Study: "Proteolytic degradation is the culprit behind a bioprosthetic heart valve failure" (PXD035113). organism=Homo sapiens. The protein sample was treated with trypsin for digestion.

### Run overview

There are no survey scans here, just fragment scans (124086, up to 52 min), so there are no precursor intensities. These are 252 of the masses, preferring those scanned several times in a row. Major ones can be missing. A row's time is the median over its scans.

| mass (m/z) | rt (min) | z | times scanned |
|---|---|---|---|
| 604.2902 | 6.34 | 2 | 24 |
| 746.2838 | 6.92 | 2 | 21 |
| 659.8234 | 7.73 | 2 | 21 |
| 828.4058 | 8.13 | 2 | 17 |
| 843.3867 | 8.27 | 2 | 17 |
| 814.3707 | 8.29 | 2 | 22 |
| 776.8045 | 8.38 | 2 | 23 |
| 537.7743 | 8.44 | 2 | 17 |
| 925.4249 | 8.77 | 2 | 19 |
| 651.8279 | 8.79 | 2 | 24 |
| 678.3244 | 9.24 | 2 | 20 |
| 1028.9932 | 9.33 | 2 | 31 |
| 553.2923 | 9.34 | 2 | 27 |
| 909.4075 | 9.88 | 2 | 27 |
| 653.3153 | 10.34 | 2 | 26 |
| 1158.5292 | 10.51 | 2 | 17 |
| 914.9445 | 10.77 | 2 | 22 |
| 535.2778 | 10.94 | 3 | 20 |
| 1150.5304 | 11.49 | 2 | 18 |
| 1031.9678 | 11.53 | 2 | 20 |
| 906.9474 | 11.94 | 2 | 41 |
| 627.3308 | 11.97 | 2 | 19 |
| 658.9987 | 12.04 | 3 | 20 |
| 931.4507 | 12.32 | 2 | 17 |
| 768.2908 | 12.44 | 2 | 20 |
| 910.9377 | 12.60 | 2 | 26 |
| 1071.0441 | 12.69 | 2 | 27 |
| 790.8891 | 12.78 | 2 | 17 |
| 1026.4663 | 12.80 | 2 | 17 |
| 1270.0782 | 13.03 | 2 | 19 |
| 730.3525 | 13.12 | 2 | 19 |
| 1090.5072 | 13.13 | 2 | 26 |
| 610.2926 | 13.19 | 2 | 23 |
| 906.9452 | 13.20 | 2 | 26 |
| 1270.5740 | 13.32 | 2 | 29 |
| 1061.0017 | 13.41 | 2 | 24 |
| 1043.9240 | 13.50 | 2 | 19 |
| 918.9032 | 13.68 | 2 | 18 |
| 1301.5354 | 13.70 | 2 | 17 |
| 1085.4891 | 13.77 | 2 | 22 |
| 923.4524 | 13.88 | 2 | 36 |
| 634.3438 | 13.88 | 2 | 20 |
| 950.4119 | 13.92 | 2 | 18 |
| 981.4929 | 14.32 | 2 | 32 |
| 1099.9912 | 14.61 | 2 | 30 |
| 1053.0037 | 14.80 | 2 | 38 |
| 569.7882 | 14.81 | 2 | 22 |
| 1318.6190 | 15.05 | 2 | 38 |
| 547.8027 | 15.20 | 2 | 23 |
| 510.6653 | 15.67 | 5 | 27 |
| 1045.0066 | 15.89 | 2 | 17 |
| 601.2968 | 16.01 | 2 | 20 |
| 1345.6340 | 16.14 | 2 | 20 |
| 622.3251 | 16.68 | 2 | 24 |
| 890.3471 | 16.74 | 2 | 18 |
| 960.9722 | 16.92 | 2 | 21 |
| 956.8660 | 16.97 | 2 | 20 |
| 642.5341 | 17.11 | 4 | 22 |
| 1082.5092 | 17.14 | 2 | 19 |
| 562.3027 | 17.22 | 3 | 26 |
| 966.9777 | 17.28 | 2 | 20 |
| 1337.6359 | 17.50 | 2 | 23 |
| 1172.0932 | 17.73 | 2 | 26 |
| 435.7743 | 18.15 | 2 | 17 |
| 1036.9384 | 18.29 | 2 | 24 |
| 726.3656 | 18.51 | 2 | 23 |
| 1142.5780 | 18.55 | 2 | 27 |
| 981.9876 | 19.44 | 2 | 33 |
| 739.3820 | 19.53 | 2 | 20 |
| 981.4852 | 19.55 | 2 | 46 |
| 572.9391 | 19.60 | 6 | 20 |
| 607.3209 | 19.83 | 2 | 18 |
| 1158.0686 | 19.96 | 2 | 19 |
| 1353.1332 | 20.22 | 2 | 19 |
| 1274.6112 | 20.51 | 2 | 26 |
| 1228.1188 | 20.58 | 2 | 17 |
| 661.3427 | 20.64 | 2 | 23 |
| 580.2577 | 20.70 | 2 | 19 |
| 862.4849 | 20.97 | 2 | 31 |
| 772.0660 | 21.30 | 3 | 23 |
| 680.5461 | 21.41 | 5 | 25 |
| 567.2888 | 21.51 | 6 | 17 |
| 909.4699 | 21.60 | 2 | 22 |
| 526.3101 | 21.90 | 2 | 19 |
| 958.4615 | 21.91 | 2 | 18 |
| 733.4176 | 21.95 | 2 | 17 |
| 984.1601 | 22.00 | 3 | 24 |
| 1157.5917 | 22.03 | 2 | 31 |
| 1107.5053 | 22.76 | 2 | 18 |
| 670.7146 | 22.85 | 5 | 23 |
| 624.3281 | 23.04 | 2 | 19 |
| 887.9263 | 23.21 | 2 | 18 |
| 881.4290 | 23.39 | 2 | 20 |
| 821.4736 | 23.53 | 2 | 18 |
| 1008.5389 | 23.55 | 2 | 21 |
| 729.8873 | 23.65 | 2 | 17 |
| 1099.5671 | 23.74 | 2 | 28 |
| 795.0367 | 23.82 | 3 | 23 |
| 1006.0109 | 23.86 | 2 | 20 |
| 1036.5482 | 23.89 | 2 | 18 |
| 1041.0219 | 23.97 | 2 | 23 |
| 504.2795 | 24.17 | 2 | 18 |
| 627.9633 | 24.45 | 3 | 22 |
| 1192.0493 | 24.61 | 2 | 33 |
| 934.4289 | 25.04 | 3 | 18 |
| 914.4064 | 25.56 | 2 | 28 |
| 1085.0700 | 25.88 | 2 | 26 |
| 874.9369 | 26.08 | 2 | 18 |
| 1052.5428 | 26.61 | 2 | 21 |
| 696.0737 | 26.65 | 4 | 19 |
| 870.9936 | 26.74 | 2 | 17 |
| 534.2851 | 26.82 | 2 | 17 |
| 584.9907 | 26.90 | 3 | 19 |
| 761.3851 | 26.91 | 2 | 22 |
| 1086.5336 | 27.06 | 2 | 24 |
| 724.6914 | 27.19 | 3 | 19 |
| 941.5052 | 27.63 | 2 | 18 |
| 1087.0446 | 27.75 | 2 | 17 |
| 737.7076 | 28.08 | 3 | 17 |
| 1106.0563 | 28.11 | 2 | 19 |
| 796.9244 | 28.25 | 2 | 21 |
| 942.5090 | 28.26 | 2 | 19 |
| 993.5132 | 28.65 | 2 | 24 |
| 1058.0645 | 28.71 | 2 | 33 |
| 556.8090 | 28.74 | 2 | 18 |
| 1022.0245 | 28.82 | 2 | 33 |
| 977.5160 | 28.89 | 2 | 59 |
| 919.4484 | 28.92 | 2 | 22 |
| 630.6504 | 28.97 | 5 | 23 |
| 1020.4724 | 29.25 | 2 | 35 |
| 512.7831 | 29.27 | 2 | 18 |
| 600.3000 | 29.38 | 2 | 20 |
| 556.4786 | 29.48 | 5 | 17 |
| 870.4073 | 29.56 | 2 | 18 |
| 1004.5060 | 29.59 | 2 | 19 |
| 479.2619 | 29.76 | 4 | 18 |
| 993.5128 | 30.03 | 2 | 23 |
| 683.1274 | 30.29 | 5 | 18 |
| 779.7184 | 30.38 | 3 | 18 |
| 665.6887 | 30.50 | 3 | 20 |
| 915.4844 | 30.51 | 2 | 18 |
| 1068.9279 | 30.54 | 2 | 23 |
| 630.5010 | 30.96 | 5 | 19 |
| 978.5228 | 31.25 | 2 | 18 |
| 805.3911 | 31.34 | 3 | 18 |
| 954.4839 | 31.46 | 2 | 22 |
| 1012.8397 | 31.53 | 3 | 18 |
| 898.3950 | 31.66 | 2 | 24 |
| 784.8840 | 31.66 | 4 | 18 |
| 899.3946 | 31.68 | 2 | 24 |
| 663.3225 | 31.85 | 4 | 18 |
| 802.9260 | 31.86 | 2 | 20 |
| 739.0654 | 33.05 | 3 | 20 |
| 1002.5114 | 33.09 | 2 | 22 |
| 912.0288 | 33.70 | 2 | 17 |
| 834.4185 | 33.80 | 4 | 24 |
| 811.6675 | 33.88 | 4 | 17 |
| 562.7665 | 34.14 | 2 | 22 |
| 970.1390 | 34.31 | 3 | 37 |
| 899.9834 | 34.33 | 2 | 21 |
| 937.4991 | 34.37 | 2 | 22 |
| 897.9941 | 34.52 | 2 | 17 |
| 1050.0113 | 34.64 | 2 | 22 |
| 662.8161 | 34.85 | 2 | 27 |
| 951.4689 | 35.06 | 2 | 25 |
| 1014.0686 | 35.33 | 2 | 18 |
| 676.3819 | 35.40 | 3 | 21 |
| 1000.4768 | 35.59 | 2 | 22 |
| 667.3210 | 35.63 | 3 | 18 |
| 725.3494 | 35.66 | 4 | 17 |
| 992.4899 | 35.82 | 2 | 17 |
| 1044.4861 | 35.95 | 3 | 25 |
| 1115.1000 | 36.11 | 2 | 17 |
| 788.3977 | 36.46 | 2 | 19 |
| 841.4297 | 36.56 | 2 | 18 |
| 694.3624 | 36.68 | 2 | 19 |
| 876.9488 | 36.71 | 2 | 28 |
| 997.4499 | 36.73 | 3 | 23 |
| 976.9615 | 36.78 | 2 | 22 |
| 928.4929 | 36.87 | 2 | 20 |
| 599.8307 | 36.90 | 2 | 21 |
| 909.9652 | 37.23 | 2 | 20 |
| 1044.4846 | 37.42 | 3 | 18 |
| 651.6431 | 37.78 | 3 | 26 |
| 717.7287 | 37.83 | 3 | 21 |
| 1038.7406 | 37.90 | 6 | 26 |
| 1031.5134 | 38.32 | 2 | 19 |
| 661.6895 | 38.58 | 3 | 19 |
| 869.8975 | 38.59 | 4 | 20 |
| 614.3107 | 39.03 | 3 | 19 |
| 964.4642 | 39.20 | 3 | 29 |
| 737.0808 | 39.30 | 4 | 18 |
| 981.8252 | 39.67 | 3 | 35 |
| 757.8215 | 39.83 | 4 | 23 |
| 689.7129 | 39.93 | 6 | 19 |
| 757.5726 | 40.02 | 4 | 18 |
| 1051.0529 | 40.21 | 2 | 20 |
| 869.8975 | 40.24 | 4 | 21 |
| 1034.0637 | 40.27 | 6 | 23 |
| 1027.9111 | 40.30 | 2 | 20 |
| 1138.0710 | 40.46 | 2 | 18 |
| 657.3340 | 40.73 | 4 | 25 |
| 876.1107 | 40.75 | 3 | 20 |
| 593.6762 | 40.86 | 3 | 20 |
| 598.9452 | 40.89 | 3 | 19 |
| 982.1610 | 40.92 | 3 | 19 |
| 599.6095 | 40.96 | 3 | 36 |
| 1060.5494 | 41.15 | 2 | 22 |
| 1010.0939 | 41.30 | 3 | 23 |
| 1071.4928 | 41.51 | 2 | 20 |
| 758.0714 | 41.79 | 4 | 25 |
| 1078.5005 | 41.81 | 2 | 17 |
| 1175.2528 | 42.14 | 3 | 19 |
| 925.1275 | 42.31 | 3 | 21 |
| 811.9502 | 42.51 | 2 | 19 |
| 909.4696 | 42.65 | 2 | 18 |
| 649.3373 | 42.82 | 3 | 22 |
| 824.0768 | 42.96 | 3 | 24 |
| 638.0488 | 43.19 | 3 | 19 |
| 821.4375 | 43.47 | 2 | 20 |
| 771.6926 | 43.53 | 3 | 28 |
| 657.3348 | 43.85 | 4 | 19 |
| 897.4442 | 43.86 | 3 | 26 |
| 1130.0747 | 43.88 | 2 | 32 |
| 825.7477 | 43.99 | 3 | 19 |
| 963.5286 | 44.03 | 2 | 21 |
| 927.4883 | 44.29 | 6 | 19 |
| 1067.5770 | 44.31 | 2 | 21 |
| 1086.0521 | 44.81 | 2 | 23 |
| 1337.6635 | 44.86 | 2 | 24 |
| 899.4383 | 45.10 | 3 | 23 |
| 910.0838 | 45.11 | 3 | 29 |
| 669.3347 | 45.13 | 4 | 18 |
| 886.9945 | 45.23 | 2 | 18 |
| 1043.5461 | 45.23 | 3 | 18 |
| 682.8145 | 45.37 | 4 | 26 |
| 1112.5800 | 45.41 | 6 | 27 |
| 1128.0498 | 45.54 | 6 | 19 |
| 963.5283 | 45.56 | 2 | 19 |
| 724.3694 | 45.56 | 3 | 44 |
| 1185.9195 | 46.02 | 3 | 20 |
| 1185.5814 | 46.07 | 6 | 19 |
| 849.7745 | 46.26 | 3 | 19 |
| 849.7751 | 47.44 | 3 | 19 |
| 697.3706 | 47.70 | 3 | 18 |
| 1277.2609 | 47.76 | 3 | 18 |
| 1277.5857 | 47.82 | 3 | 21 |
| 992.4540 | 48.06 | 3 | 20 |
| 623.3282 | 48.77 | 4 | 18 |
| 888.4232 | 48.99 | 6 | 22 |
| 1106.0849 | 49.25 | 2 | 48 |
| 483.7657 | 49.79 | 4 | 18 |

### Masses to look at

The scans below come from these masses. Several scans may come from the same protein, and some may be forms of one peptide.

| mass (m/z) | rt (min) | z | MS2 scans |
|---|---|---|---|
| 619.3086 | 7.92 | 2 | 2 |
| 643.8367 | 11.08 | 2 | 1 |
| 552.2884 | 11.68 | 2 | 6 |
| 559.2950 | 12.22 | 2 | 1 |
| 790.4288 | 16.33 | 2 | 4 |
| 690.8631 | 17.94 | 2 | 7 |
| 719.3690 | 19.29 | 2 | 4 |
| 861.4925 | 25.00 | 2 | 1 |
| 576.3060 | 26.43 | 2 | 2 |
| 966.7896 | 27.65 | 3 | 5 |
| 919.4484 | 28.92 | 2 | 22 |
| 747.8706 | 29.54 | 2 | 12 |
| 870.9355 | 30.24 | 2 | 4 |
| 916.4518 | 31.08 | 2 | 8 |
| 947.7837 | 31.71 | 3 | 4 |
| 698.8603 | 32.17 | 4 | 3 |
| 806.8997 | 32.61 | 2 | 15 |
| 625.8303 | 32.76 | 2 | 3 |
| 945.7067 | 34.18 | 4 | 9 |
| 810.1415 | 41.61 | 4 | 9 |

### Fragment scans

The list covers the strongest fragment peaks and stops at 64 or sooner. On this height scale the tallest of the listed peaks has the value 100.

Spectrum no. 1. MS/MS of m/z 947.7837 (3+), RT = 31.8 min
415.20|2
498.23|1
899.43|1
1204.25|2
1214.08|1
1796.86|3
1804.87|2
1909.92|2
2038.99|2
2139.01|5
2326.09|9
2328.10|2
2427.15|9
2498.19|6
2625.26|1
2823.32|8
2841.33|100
Peptide matches:
1. SGAQATWTELPWPHEKVDGALC[+57.0215]MEK (fairly high, 90%)
Identified fragments: 415.20 = b5; 498.23 = b6-H2O; 1214.08 = y20^2; 1796.86 = y15; 1909.92 = y16; 2038.99 = y17; 2326.09 = y19; 2427.15 = y20; 2498.19 = y21; 2841.33 = parent

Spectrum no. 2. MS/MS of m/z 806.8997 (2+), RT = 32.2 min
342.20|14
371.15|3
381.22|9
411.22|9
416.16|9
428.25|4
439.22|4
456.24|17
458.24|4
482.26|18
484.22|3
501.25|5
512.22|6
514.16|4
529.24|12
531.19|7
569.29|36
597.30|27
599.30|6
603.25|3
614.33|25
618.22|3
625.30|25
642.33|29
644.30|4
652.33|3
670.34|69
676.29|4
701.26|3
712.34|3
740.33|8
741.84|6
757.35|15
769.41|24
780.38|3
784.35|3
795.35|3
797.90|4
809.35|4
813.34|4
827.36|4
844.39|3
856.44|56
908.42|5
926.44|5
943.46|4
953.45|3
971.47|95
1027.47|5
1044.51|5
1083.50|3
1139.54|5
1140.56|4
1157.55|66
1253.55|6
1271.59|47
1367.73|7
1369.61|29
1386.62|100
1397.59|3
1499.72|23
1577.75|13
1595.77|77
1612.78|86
Peptide matches:
1. LLDNWDSVTSTFSK (high, 99%)
Identified fragments: 342.20 = b3; 381.22 = y3; 416.16 = internal-DNW; 428.25 = a4; 439.22 = b4-NH3; 456.24 = b4; 482.26 = y4; 529.24 = internal-LDNW; 531.19 = internal-DNWD; 569.29 = y5; 614.33 = a5; 625.30 = b5-NH3; 642.33 = b5; 652.33 = y6-H2O; 670.34 = y6; 740.33 = b6-NH3; 741.84 = y13-NH3^2; 757.35 = b6; 769.41 = y7; 797.90 = parent-H2O^2; 827.36 = b7-NH3; 844.39 = b7; 856.44 = y8; 926.44 = b8-NH3; 943.46 = b8; 953.45 = y9-H2O; 971.47 = y9; 1027.47 = b9-NH3; 1139.54 = y10-H2O; 1157.55 = y10; 1271.59 = y11; 1386.62 = y12; 1612.78 = parent

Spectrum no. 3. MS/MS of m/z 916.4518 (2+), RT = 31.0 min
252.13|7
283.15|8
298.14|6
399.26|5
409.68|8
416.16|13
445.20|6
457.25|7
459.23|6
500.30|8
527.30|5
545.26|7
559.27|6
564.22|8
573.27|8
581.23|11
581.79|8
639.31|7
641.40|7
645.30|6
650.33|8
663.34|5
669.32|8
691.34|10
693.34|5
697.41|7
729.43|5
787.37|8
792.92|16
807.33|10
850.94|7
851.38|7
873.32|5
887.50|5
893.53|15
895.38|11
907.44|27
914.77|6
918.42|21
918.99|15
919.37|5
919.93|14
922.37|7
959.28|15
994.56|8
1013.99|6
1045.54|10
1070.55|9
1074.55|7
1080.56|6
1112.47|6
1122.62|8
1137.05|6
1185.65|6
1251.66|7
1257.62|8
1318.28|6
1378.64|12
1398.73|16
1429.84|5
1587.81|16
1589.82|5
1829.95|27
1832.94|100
Peptide matches:
1. LREQLGPVTQEFWDN (high, 99%)
Identified fragments: 416.16 = y3-H2O; 527.30 = b4; 564.22 = y4-NH3; 581.23 = y4; 691.34 = b12-NH3^2; 697.41 = b6; 792.92 = b13^2; 851.38 = y14-NH3^2; 893.53 = b8; 907.44 = parent-H2O^2; 922.37 = y7-NH3; 994.56 = b9; 1122.62 = b10; 1251.66 = b11; 1398.73 = b12

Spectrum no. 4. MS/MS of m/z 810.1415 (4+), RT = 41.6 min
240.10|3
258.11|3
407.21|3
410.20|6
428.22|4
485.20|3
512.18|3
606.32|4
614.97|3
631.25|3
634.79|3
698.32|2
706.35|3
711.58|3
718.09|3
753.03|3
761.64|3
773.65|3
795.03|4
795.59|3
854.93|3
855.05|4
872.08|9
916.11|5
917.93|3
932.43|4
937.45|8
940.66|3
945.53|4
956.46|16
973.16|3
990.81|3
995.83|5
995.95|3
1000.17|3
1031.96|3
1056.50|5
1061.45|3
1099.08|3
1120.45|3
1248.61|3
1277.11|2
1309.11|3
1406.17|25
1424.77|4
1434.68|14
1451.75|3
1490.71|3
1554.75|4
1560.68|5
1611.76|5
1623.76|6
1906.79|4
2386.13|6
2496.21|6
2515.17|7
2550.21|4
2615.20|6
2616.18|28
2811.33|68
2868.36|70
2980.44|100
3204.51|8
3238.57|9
Peptide matches:
1. EQLGPVTQEFWDNLEKETEGLRQEM[+15.9949]SK (very low, 20%)
2. EQLGPVTQEFW[+15.9949]DNLEKETEGLRQEMSK (very low, 10%)
The site of the modification is ambiguous.
Identified fragments (top candidate): 240.10 = b2-H2O; 258.11 = b2; 410.20 = b4-H2O; 428.22 = b4; 606.32 = b6-H2O; 872.08 = y21^3; 937.45 = y23^3; 956.46 = y24^3; 1434.68 = y12-NH3; 1490.71 = y25^2; 1554.75 = y26^2; 2550.21 = y21-CH4SO; 2980.44 = y25

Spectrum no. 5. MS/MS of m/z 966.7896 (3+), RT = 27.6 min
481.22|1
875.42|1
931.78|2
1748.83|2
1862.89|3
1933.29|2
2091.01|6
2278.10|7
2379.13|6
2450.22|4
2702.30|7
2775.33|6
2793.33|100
Peptide matches: no reliable match

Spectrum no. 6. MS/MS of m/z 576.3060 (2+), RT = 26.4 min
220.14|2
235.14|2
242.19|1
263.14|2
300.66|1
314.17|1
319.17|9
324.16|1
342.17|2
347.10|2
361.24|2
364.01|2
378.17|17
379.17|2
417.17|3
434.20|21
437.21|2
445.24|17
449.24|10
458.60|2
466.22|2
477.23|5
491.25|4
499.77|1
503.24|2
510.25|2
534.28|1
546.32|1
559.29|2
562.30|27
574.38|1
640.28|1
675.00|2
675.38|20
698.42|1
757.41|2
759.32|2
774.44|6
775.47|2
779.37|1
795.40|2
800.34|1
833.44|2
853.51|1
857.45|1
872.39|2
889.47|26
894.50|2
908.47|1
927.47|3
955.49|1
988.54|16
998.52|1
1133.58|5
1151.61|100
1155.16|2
Peptide matches:
1. YVDVLKDSGR (high, 99%)
Identified fragments: 235.14 = a2; 242.19 = internal-LK; 263.14 = b2; 314.17 = internal-VDV; 319.17 = y3; 378.17 = b3; 417.17 = y4-NH3; 434.20 = y4; 445.24 = y8^2; 449.24 = a4; 477.23 = b4; 562.30 = y5; 675.38 = y6; 774.44 = y7; 833.44 = b7; 889.47 = y8; 988.54 = y9; 1151.61 = parent

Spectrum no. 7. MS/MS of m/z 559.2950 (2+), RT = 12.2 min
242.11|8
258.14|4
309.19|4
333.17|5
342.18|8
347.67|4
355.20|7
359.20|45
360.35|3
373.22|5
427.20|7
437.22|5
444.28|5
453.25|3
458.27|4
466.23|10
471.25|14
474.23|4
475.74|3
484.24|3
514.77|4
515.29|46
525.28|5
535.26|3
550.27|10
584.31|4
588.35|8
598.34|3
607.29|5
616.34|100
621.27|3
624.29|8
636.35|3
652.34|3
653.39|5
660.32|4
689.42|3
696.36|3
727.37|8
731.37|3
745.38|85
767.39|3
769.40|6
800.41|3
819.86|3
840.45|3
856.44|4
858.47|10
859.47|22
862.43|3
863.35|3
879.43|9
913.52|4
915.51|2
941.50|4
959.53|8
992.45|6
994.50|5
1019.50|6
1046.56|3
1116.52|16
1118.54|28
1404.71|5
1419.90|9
Peptide matches: no confident match

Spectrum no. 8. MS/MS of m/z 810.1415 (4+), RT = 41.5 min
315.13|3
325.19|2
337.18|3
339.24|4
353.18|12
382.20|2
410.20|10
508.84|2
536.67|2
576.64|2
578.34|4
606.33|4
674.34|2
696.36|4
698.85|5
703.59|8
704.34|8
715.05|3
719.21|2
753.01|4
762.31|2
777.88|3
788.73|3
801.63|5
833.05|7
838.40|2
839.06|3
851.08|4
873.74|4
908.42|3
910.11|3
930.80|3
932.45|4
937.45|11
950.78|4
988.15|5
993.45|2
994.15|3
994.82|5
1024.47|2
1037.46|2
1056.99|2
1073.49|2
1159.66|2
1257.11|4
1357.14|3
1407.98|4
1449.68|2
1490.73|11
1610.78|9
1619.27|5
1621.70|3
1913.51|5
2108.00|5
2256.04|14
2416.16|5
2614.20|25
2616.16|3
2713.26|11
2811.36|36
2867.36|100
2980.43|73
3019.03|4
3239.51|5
Peptide matches:
1. EQLGPVTQEFWDNLEKETEGLRQEM[+15.9949]SK (fairly high, 90%)
Identified fragments: 353.18 = b3-H2O; 410.20 = b4-H2O; 606.33 = b6-H2O; 777.88 = y26^4; 838.40 = y20^3; 910.11 = b23^3; 937.45 = y23^3; 994.15 = y25^3; 1257.11 = y20^2; 1357.14 = y22^2; 1490.73 = y25^2; 1619.27 = parent^2; 2256.04 = y18; 2614.20 = y21; 2713.26 = y22; 2867.36 = y24; 2980.43 = y25

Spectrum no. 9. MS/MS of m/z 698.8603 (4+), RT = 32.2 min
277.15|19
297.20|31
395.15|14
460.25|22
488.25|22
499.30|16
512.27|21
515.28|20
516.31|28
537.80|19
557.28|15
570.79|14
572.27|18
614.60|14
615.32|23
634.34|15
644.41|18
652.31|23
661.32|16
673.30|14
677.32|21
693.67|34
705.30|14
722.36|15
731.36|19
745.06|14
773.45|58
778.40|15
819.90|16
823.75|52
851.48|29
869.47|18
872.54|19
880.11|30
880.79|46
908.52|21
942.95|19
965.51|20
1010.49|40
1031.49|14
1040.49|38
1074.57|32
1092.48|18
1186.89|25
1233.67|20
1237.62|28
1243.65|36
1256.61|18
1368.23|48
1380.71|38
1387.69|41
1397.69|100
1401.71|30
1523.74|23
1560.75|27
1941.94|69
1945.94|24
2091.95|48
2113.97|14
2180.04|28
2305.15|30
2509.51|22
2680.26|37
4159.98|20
Peptide matches:
1. GPGLYLIHGPNLYC[+57.0215]YSDVEKLNAAK (high, 99%)
Identified fragments: 460.25 = a5; 488.25 = b5; 516.31 = y5; 537.80 = y10^2; 644.41 = y6; 693.67 = y18^3; 731.36 = y19^3; 773.45 = y7; 778.40 = b14^2; 851.48 = b8; 872.54 = y8; 880.11 = y23^3; 942.95 = y16^2; 1010.49 = b18^2; 1031.49 = y18-NH3^2; 1074.57 = y10; 1237.62 = y11; 1397.69 = y12; 1560.75 = y13; 1941.94 = y17; 2305.15 = y20

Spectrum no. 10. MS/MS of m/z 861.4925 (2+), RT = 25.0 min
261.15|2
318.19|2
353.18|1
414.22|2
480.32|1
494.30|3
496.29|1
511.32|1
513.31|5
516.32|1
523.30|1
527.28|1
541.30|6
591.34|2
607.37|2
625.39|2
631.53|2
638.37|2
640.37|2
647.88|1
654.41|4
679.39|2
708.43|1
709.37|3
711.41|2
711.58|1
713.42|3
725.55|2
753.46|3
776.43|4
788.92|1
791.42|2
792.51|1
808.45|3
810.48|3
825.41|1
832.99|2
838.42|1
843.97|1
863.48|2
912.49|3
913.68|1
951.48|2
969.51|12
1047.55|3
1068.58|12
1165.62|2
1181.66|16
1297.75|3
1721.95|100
Peptide matches:
1. INEAIVAVQAIIAD[+57.0215]PK (very low, 30%)
2. INEAIVAVQAIIADPK[+57.0215] (very low, 5%)
The site of the modification is ambiguous.
Identified fragments (top candidate): 513.31 = a5; 541.30 = b5; 591.34 = y11^2; 640.37 = b6; 647.88 = y12^2; 711.41 = b7; 713.42 = y6; 810.48 = b8

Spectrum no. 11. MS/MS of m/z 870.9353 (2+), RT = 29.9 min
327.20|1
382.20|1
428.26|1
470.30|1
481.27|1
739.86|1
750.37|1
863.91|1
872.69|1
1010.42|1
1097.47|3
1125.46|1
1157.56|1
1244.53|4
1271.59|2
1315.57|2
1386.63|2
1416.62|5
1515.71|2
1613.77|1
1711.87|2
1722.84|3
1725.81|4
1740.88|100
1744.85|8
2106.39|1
Relative to scan 2, the neutral mass is about 128.07 Da heavier. The peaks in common include that scan's y10, y11 and y12.
Peptide matches:
1. KLLDNWDSVTSTFSK (low, 60%)
Identified fragments: 470.30 = b4; 1157.56 = y10; 1271.59 = y11; 1386.63 = y12; 1740.88 = parent

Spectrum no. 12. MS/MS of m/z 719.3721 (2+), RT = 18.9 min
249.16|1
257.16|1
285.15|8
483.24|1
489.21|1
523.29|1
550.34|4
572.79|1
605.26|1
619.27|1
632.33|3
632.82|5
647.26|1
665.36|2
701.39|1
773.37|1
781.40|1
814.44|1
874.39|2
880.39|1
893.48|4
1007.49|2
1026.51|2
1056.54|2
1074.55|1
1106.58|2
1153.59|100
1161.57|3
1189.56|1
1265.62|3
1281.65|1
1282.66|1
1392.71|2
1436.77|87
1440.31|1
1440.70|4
Peptide matches:
1. [+57.0215]-VQPYLDDFQKK (fairly high, 90%)
Identified fragments: 257.16 = a2; 285.15 = b2; 550.34 = y4; 632.33 = y10-H2O^2; 632.82 = y10-NH3^2; 665.36 = y5; 773.37 = b6; 893.48 = y7; 1056.54 = y8; 1153.59 = y9; 1281.65 = y10; 1282.66 = y10 M+1

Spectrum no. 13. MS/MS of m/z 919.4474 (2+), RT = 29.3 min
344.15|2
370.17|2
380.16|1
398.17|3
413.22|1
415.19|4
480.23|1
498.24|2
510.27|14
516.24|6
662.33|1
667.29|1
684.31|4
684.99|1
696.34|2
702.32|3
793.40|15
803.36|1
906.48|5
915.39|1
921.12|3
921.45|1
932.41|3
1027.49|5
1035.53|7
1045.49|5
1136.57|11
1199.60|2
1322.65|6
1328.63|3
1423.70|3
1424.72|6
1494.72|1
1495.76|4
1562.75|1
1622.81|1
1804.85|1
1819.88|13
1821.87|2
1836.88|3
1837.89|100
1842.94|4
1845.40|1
Against scan 1, this peptide measures about 1003.45 Da lighter. Shared peaks include scan 1's b5. Moved by the same mass: scan 1's y15 to 793.40 (y6 here), y16 to 906.48 (y7 here), y17 to 1035.53 (y8 here), y19 to 1322.65 (y10 here), y20 to 1423.70 (y11 here).
Peptide matches:
1. SGAQATWTELPWPHEK (high, 99%)
Identified fragments: 344.15 = b4; 398.17 = b5-NH3; 413.22 = y3; 415.19 = b5; 510.27 = y4; 516.24 = b6; 684.31 = b7-H2O; 696.34 = y5; 702.32 = b7; 793.40 = y6; 803.36 = b8; 906.48 = y7; 915.39 = b9-NH3; 932.41 = b9; 1027.49 = b10-H2O; 1035.53 = y8; 1045.49 = b10; 1136.57 = y9; 1322.65 = y10; 1328.63 = b12; 1423.70 = y11; 1494.72 = y12; 1562.75 = b14; 1622.81 = y13; 1837.89 = parent

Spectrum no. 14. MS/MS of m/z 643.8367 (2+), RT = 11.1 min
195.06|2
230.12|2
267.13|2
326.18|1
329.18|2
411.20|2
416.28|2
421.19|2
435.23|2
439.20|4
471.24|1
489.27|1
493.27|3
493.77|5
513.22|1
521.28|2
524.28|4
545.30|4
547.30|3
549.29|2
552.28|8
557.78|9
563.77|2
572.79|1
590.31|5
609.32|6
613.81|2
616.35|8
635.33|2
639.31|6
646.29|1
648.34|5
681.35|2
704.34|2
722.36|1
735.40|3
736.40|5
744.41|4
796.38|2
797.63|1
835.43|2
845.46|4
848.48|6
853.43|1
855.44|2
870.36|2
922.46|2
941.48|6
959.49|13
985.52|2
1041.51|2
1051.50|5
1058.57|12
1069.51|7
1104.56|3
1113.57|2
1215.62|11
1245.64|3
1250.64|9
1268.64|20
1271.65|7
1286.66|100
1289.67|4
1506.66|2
Peptide matches:
1. ATEHLSTLSEKA (high, 99%)
Identified fragments: 329.18 = y3-H2O; 411.20 = a4; 421.19 = b4-H2O; 439.20 = b4; 493.27 = y9^2; 547.30 = y5; 552.28 = b5; 557.78 = y10^2; 590.31 = b11-H2O^2; 635.33 = parent-NH3^2; 639.31 = b6; 722.36 = b7-H2O; 735.40 = y7; 835.43 = b8-H2O; 848.48 = y8; 853.43 = b8; 922.46 = b9-H2O; 985.52 = y9; 1051.50 = b10-H2O; 1069.51 = b10; 1215.62 = y11; 1286.66 = parent

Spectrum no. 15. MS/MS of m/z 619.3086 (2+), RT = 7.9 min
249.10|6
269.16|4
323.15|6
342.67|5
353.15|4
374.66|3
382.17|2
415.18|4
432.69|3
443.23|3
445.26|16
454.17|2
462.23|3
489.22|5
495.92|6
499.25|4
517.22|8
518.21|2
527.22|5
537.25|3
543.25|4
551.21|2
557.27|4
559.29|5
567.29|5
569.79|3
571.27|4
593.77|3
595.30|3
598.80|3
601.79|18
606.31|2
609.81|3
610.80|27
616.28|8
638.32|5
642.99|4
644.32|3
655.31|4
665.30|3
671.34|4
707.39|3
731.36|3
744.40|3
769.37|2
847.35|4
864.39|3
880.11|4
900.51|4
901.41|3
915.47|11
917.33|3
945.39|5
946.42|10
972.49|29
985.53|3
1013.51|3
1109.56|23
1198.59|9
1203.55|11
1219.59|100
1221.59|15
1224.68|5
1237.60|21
Peptide matches:
1. QHGPNVC[+57.0215]AVQK (fairly high, 90%)
Identified fragments: 249.10 = b2-NH3; 323.15 = b3; 432.69 = b8^2; 517.22 = b5-NH3; 537.25 = b10-H2O^2; 610.80 = parent-NH3^2; 616.28 = b6-NH3; 847.35 = b8-NH3; 915.47 = y8; 946.42 = b9-NH3; 972.49 = y9; 1109.56 = y10; 1237.60 = parent

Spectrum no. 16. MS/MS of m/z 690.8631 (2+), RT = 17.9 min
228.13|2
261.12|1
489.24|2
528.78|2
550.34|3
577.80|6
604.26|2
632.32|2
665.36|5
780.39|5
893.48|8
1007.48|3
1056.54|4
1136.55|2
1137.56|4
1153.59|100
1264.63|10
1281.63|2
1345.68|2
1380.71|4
Against scan 12, this peptide measures about 57.02 Da lighter. Shared peaks include scan 12's y4, y5, y7, y8, y9 and y10. Moved by the same mass: that scan's b2 to 228.13.
Peptide matches:
1. VQPYLDDFQKK (high, 99%)
Identified fragments: 228.13 = b2; 261.12 = internal-PY; 528.78 = y8^2; 550.34 = y4; 604.26 = internal-PYLDD; 632.32 = y10-H2O^2; 665.36 = y5; 780.39 = y6; 893.48 = y7; 1056.54 = y8; 1136.55 = y9-NH3; 1153.59 = y9; 1264.63 = y10-NH3; 1281.63 = y10; 1380.71 = parent

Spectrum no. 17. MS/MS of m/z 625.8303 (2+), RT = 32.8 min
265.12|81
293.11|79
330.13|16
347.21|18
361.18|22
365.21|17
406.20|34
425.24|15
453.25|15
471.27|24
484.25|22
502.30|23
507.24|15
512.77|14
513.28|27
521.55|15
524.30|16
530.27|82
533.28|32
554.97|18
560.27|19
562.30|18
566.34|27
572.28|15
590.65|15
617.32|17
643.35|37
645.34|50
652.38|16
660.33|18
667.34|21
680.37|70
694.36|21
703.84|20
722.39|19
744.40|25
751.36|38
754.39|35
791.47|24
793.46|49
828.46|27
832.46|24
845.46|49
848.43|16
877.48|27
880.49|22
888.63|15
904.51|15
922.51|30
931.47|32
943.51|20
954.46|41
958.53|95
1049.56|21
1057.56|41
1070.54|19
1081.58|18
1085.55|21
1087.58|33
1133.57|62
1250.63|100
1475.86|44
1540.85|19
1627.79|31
Peptide matches:
1. YEITTIHNLF (fairly high, 90%)
Identified fragments: 265.12 = a2; 293.11 = b2; 406.20 = b3; 507.24 = b4; 530.27 = y4; 617.32 = parent-NH3^2; 643.35 = y5; 744.40 = y6; 845.46 = y7; 954.46 = b8-H2O; 958.53 = y8; 1057.56 = a9; 1070.54 = y9-NH3; 1085.55 = b9; 1087.58 = y9

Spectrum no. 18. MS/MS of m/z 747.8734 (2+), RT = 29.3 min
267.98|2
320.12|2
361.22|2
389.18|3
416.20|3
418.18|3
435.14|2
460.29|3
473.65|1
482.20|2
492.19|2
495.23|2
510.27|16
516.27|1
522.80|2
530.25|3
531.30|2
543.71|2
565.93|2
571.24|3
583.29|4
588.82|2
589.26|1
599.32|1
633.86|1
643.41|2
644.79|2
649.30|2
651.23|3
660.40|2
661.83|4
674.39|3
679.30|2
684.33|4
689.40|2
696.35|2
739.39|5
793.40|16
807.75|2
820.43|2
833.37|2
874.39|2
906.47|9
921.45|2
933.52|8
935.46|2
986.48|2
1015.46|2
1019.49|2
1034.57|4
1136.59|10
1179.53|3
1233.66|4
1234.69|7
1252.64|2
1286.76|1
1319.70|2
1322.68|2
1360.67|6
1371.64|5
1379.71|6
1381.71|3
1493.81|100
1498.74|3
Against scan 13, this peptide measures about 343.15 Da lighter. Shared peaks include that scan's y4, y5, y6, y7 and y9. Shifted by that mass: scan 13's b9 to 589.26 (b5 here).
Peptide matches:
1. ATWTELPWPHEK (high, 99%)
Identified fragments: 389.18 = internal-TWT; 510.27 = y4; 571.24 = b5-H2O; 589.26 = b5; 661.83 = y10^2; 684.33 = b6-H2O; 696.35 = y5; 793.40 = y6; 906.47 = y7; 1136.59 = y9; 1322.68 = y10

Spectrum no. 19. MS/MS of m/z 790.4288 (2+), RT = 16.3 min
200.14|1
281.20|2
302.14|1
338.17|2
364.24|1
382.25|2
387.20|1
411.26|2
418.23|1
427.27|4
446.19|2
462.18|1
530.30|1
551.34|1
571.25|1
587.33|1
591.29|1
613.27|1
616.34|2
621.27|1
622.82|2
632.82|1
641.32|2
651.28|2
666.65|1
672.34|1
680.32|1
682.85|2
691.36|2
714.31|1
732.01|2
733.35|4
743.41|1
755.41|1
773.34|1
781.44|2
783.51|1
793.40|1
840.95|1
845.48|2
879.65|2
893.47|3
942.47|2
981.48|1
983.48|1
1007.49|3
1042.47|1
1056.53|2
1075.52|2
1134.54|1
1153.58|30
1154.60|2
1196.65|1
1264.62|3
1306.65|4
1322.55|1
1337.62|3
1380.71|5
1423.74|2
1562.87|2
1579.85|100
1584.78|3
Against scan 12, this peptide measures about 142.11 Da heavier. The peaks in common include scan 12's y7, y8 and y9. Shifted by that mass: that scan's b2 to 427.27 (b4 here).
Peptide matches:
1. AKVQPYLDDFQKK (fairly high, 90%)
Identified fragments: 200.14 = b2; 281.20 = b3-H2O; 427.27 = b4; 632.82 = y10-NH3^2; 641.32 = y10^2; 893.47 = y7; 1056.53 = y8; 1153.58 = y9; 1264.62 = y10-NH3; 1380.71 = y11; 1579.85 = parent

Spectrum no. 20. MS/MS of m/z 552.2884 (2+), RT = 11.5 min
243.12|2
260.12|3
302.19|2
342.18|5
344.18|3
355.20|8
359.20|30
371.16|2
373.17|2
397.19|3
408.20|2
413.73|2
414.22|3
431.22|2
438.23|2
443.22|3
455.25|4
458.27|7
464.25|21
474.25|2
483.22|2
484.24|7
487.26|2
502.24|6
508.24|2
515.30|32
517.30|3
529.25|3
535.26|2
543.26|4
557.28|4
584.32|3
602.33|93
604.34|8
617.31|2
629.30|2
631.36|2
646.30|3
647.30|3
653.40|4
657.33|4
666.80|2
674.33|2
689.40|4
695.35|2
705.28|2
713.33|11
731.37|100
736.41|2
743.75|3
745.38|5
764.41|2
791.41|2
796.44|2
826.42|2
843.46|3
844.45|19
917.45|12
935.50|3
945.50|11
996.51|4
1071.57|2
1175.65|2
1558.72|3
Peptide matches:
1. ASTLESGVPSR (high, 99%)
Identified fragments: 260.12 = b3; 342.18 = y3-NH3; 344.18 = internal-TLE; 355.20 = b4-H2O; 359.20 = y3; 373.17 = internal-ESGV; 431.22 = internal-STLE; 458.27 = y4; 464.25 = y9-H2O^2; 484.24 = b5-H2O; 515.30 = y5; 584.32 = y6-H2O; 602.33 = y6; 646.30 = b7; 731.37 = y7; 844.45 = y8; 945.50 = y9

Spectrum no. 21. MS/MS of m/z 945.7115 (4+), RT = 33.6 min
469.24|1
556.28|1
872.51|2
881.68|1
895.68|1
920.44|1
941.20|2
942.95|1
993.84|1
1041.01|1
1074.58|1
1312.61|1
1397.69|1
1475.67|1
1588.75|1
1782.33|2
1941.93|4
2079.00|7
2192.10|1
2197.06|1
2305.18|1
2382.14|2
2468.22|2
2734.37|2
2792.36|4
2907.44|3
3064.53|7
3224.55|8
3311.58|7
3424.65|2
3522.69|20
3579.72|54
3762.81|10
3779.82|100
Against scan 9, this peptide measures about 987.40 Da heavier. The peaks in common include that scan's y10, y12, y16^2, y17 and y20. Moved by the same mass: scan 9's b5 to 1475.67 (b15 here).
Peptide matches:
1. SLGPNSC[+57.0215]SANGPGLYLIHGPNLYC[+57.0215]YSDVEKLNAAK (fairly high, 90%)
Identified fragments: 469.24 = b5; 556.28 = b6; 872.51 = y8; 895.68 = y33^4; 941.20 = parent-H2O^4; 942.95 = y16^2; 1074.58 = y10; 1312.61 = b14; 1397.69 = y12; 1475.67 = b15; 1588.75 = b16; 1941.93 = y17; 2079.00 = y18; 2192.10 = y19; 2305.18 = y20; 2468.22 = y21; 2792.36 = y25; 3064.53 = y28; 3224.55 = y29; 3311.58 = y30; 3522.69 = y32; 3579.72 = y33; 3779.82 = parent

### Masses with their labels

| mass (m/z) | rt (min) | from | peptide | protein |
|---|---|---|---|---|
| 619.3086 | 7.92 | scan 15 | QHGPNVC[+57.0215]AVQK | TGFBI |
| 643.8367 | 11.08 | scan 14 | ATEHLSTLSEKA | APOA1 |
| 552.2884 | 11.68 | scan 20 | ASTLESGVPSR | - |
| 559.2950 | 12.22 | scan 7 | unlabelled | - |
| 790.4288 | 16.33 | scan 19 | AKVQPYLDDFQKK | APOA1 |
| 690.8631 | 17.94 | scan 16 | VQPYLDDFQKK | APOA1 |
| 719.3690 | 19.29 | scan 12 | [+57.0215]-VQPYLDDFQKK | APOA1 |
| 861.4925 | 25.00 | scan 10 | INEAIVAVQAIIAD[+57.0215]PK (only a guess) | RTRAF, if the peptide is right |
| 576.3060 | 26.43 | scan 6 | YVDVLKDSGR | APOA1 |
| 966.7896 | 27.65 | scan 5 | unlabelled | - |
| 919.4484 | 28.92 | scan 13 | SGAQATWTELPWPHEK | HPX |
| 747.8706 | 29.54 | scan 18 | ATWTELPWPHEK | HPX |
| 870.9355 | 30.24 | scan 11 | KLLDNWDSVTSTFSK (uncertain) | APOA1, if the peptide is right |
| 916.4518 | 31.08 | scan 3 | LREQLGPVTQEFWDN | APOA1 |
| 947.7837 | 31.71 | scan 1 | SGAQATWTELPWPHEKVDGALC[+57.0215]MEK | HPX |
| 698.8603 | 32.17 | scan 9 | GPGLYLIHGPNLYC[+57.0215]YSDVEKLNAAK | HPX |
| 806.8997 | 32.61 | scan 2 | LLDNWDSVTSTFSK | APOA1 |
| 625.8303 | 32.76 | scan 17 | YEITTIHNLF | SERPIND1 |
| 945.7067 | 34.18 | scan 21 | SLGPNSC[+57.0215]SANGPGLYLIHGPNLYC[+57.0215]YSDVEKLNAAK | HPX |
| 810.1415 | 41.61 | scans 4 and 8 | EQLGPVTQEFWDNLEKETEGLRQEM[+15.9949]SK | APOA1 |

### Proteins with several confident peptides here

- Scans 1, 9, 13, 18 and 21: 5 peptides of Hemopexin (HPX, P02790). These scans cover residues 387-446 of its 462 residues.
- Scans 2, 3, 6, 8, 12, 14, 16 and 19: 7 peptides of Apolipoprotein A-I (APOA1, P02647). These scans cover residues 42-51, 70-112, 119-131 and 220-231 of its 267 residues. Scans 4 and 11 may belong here too.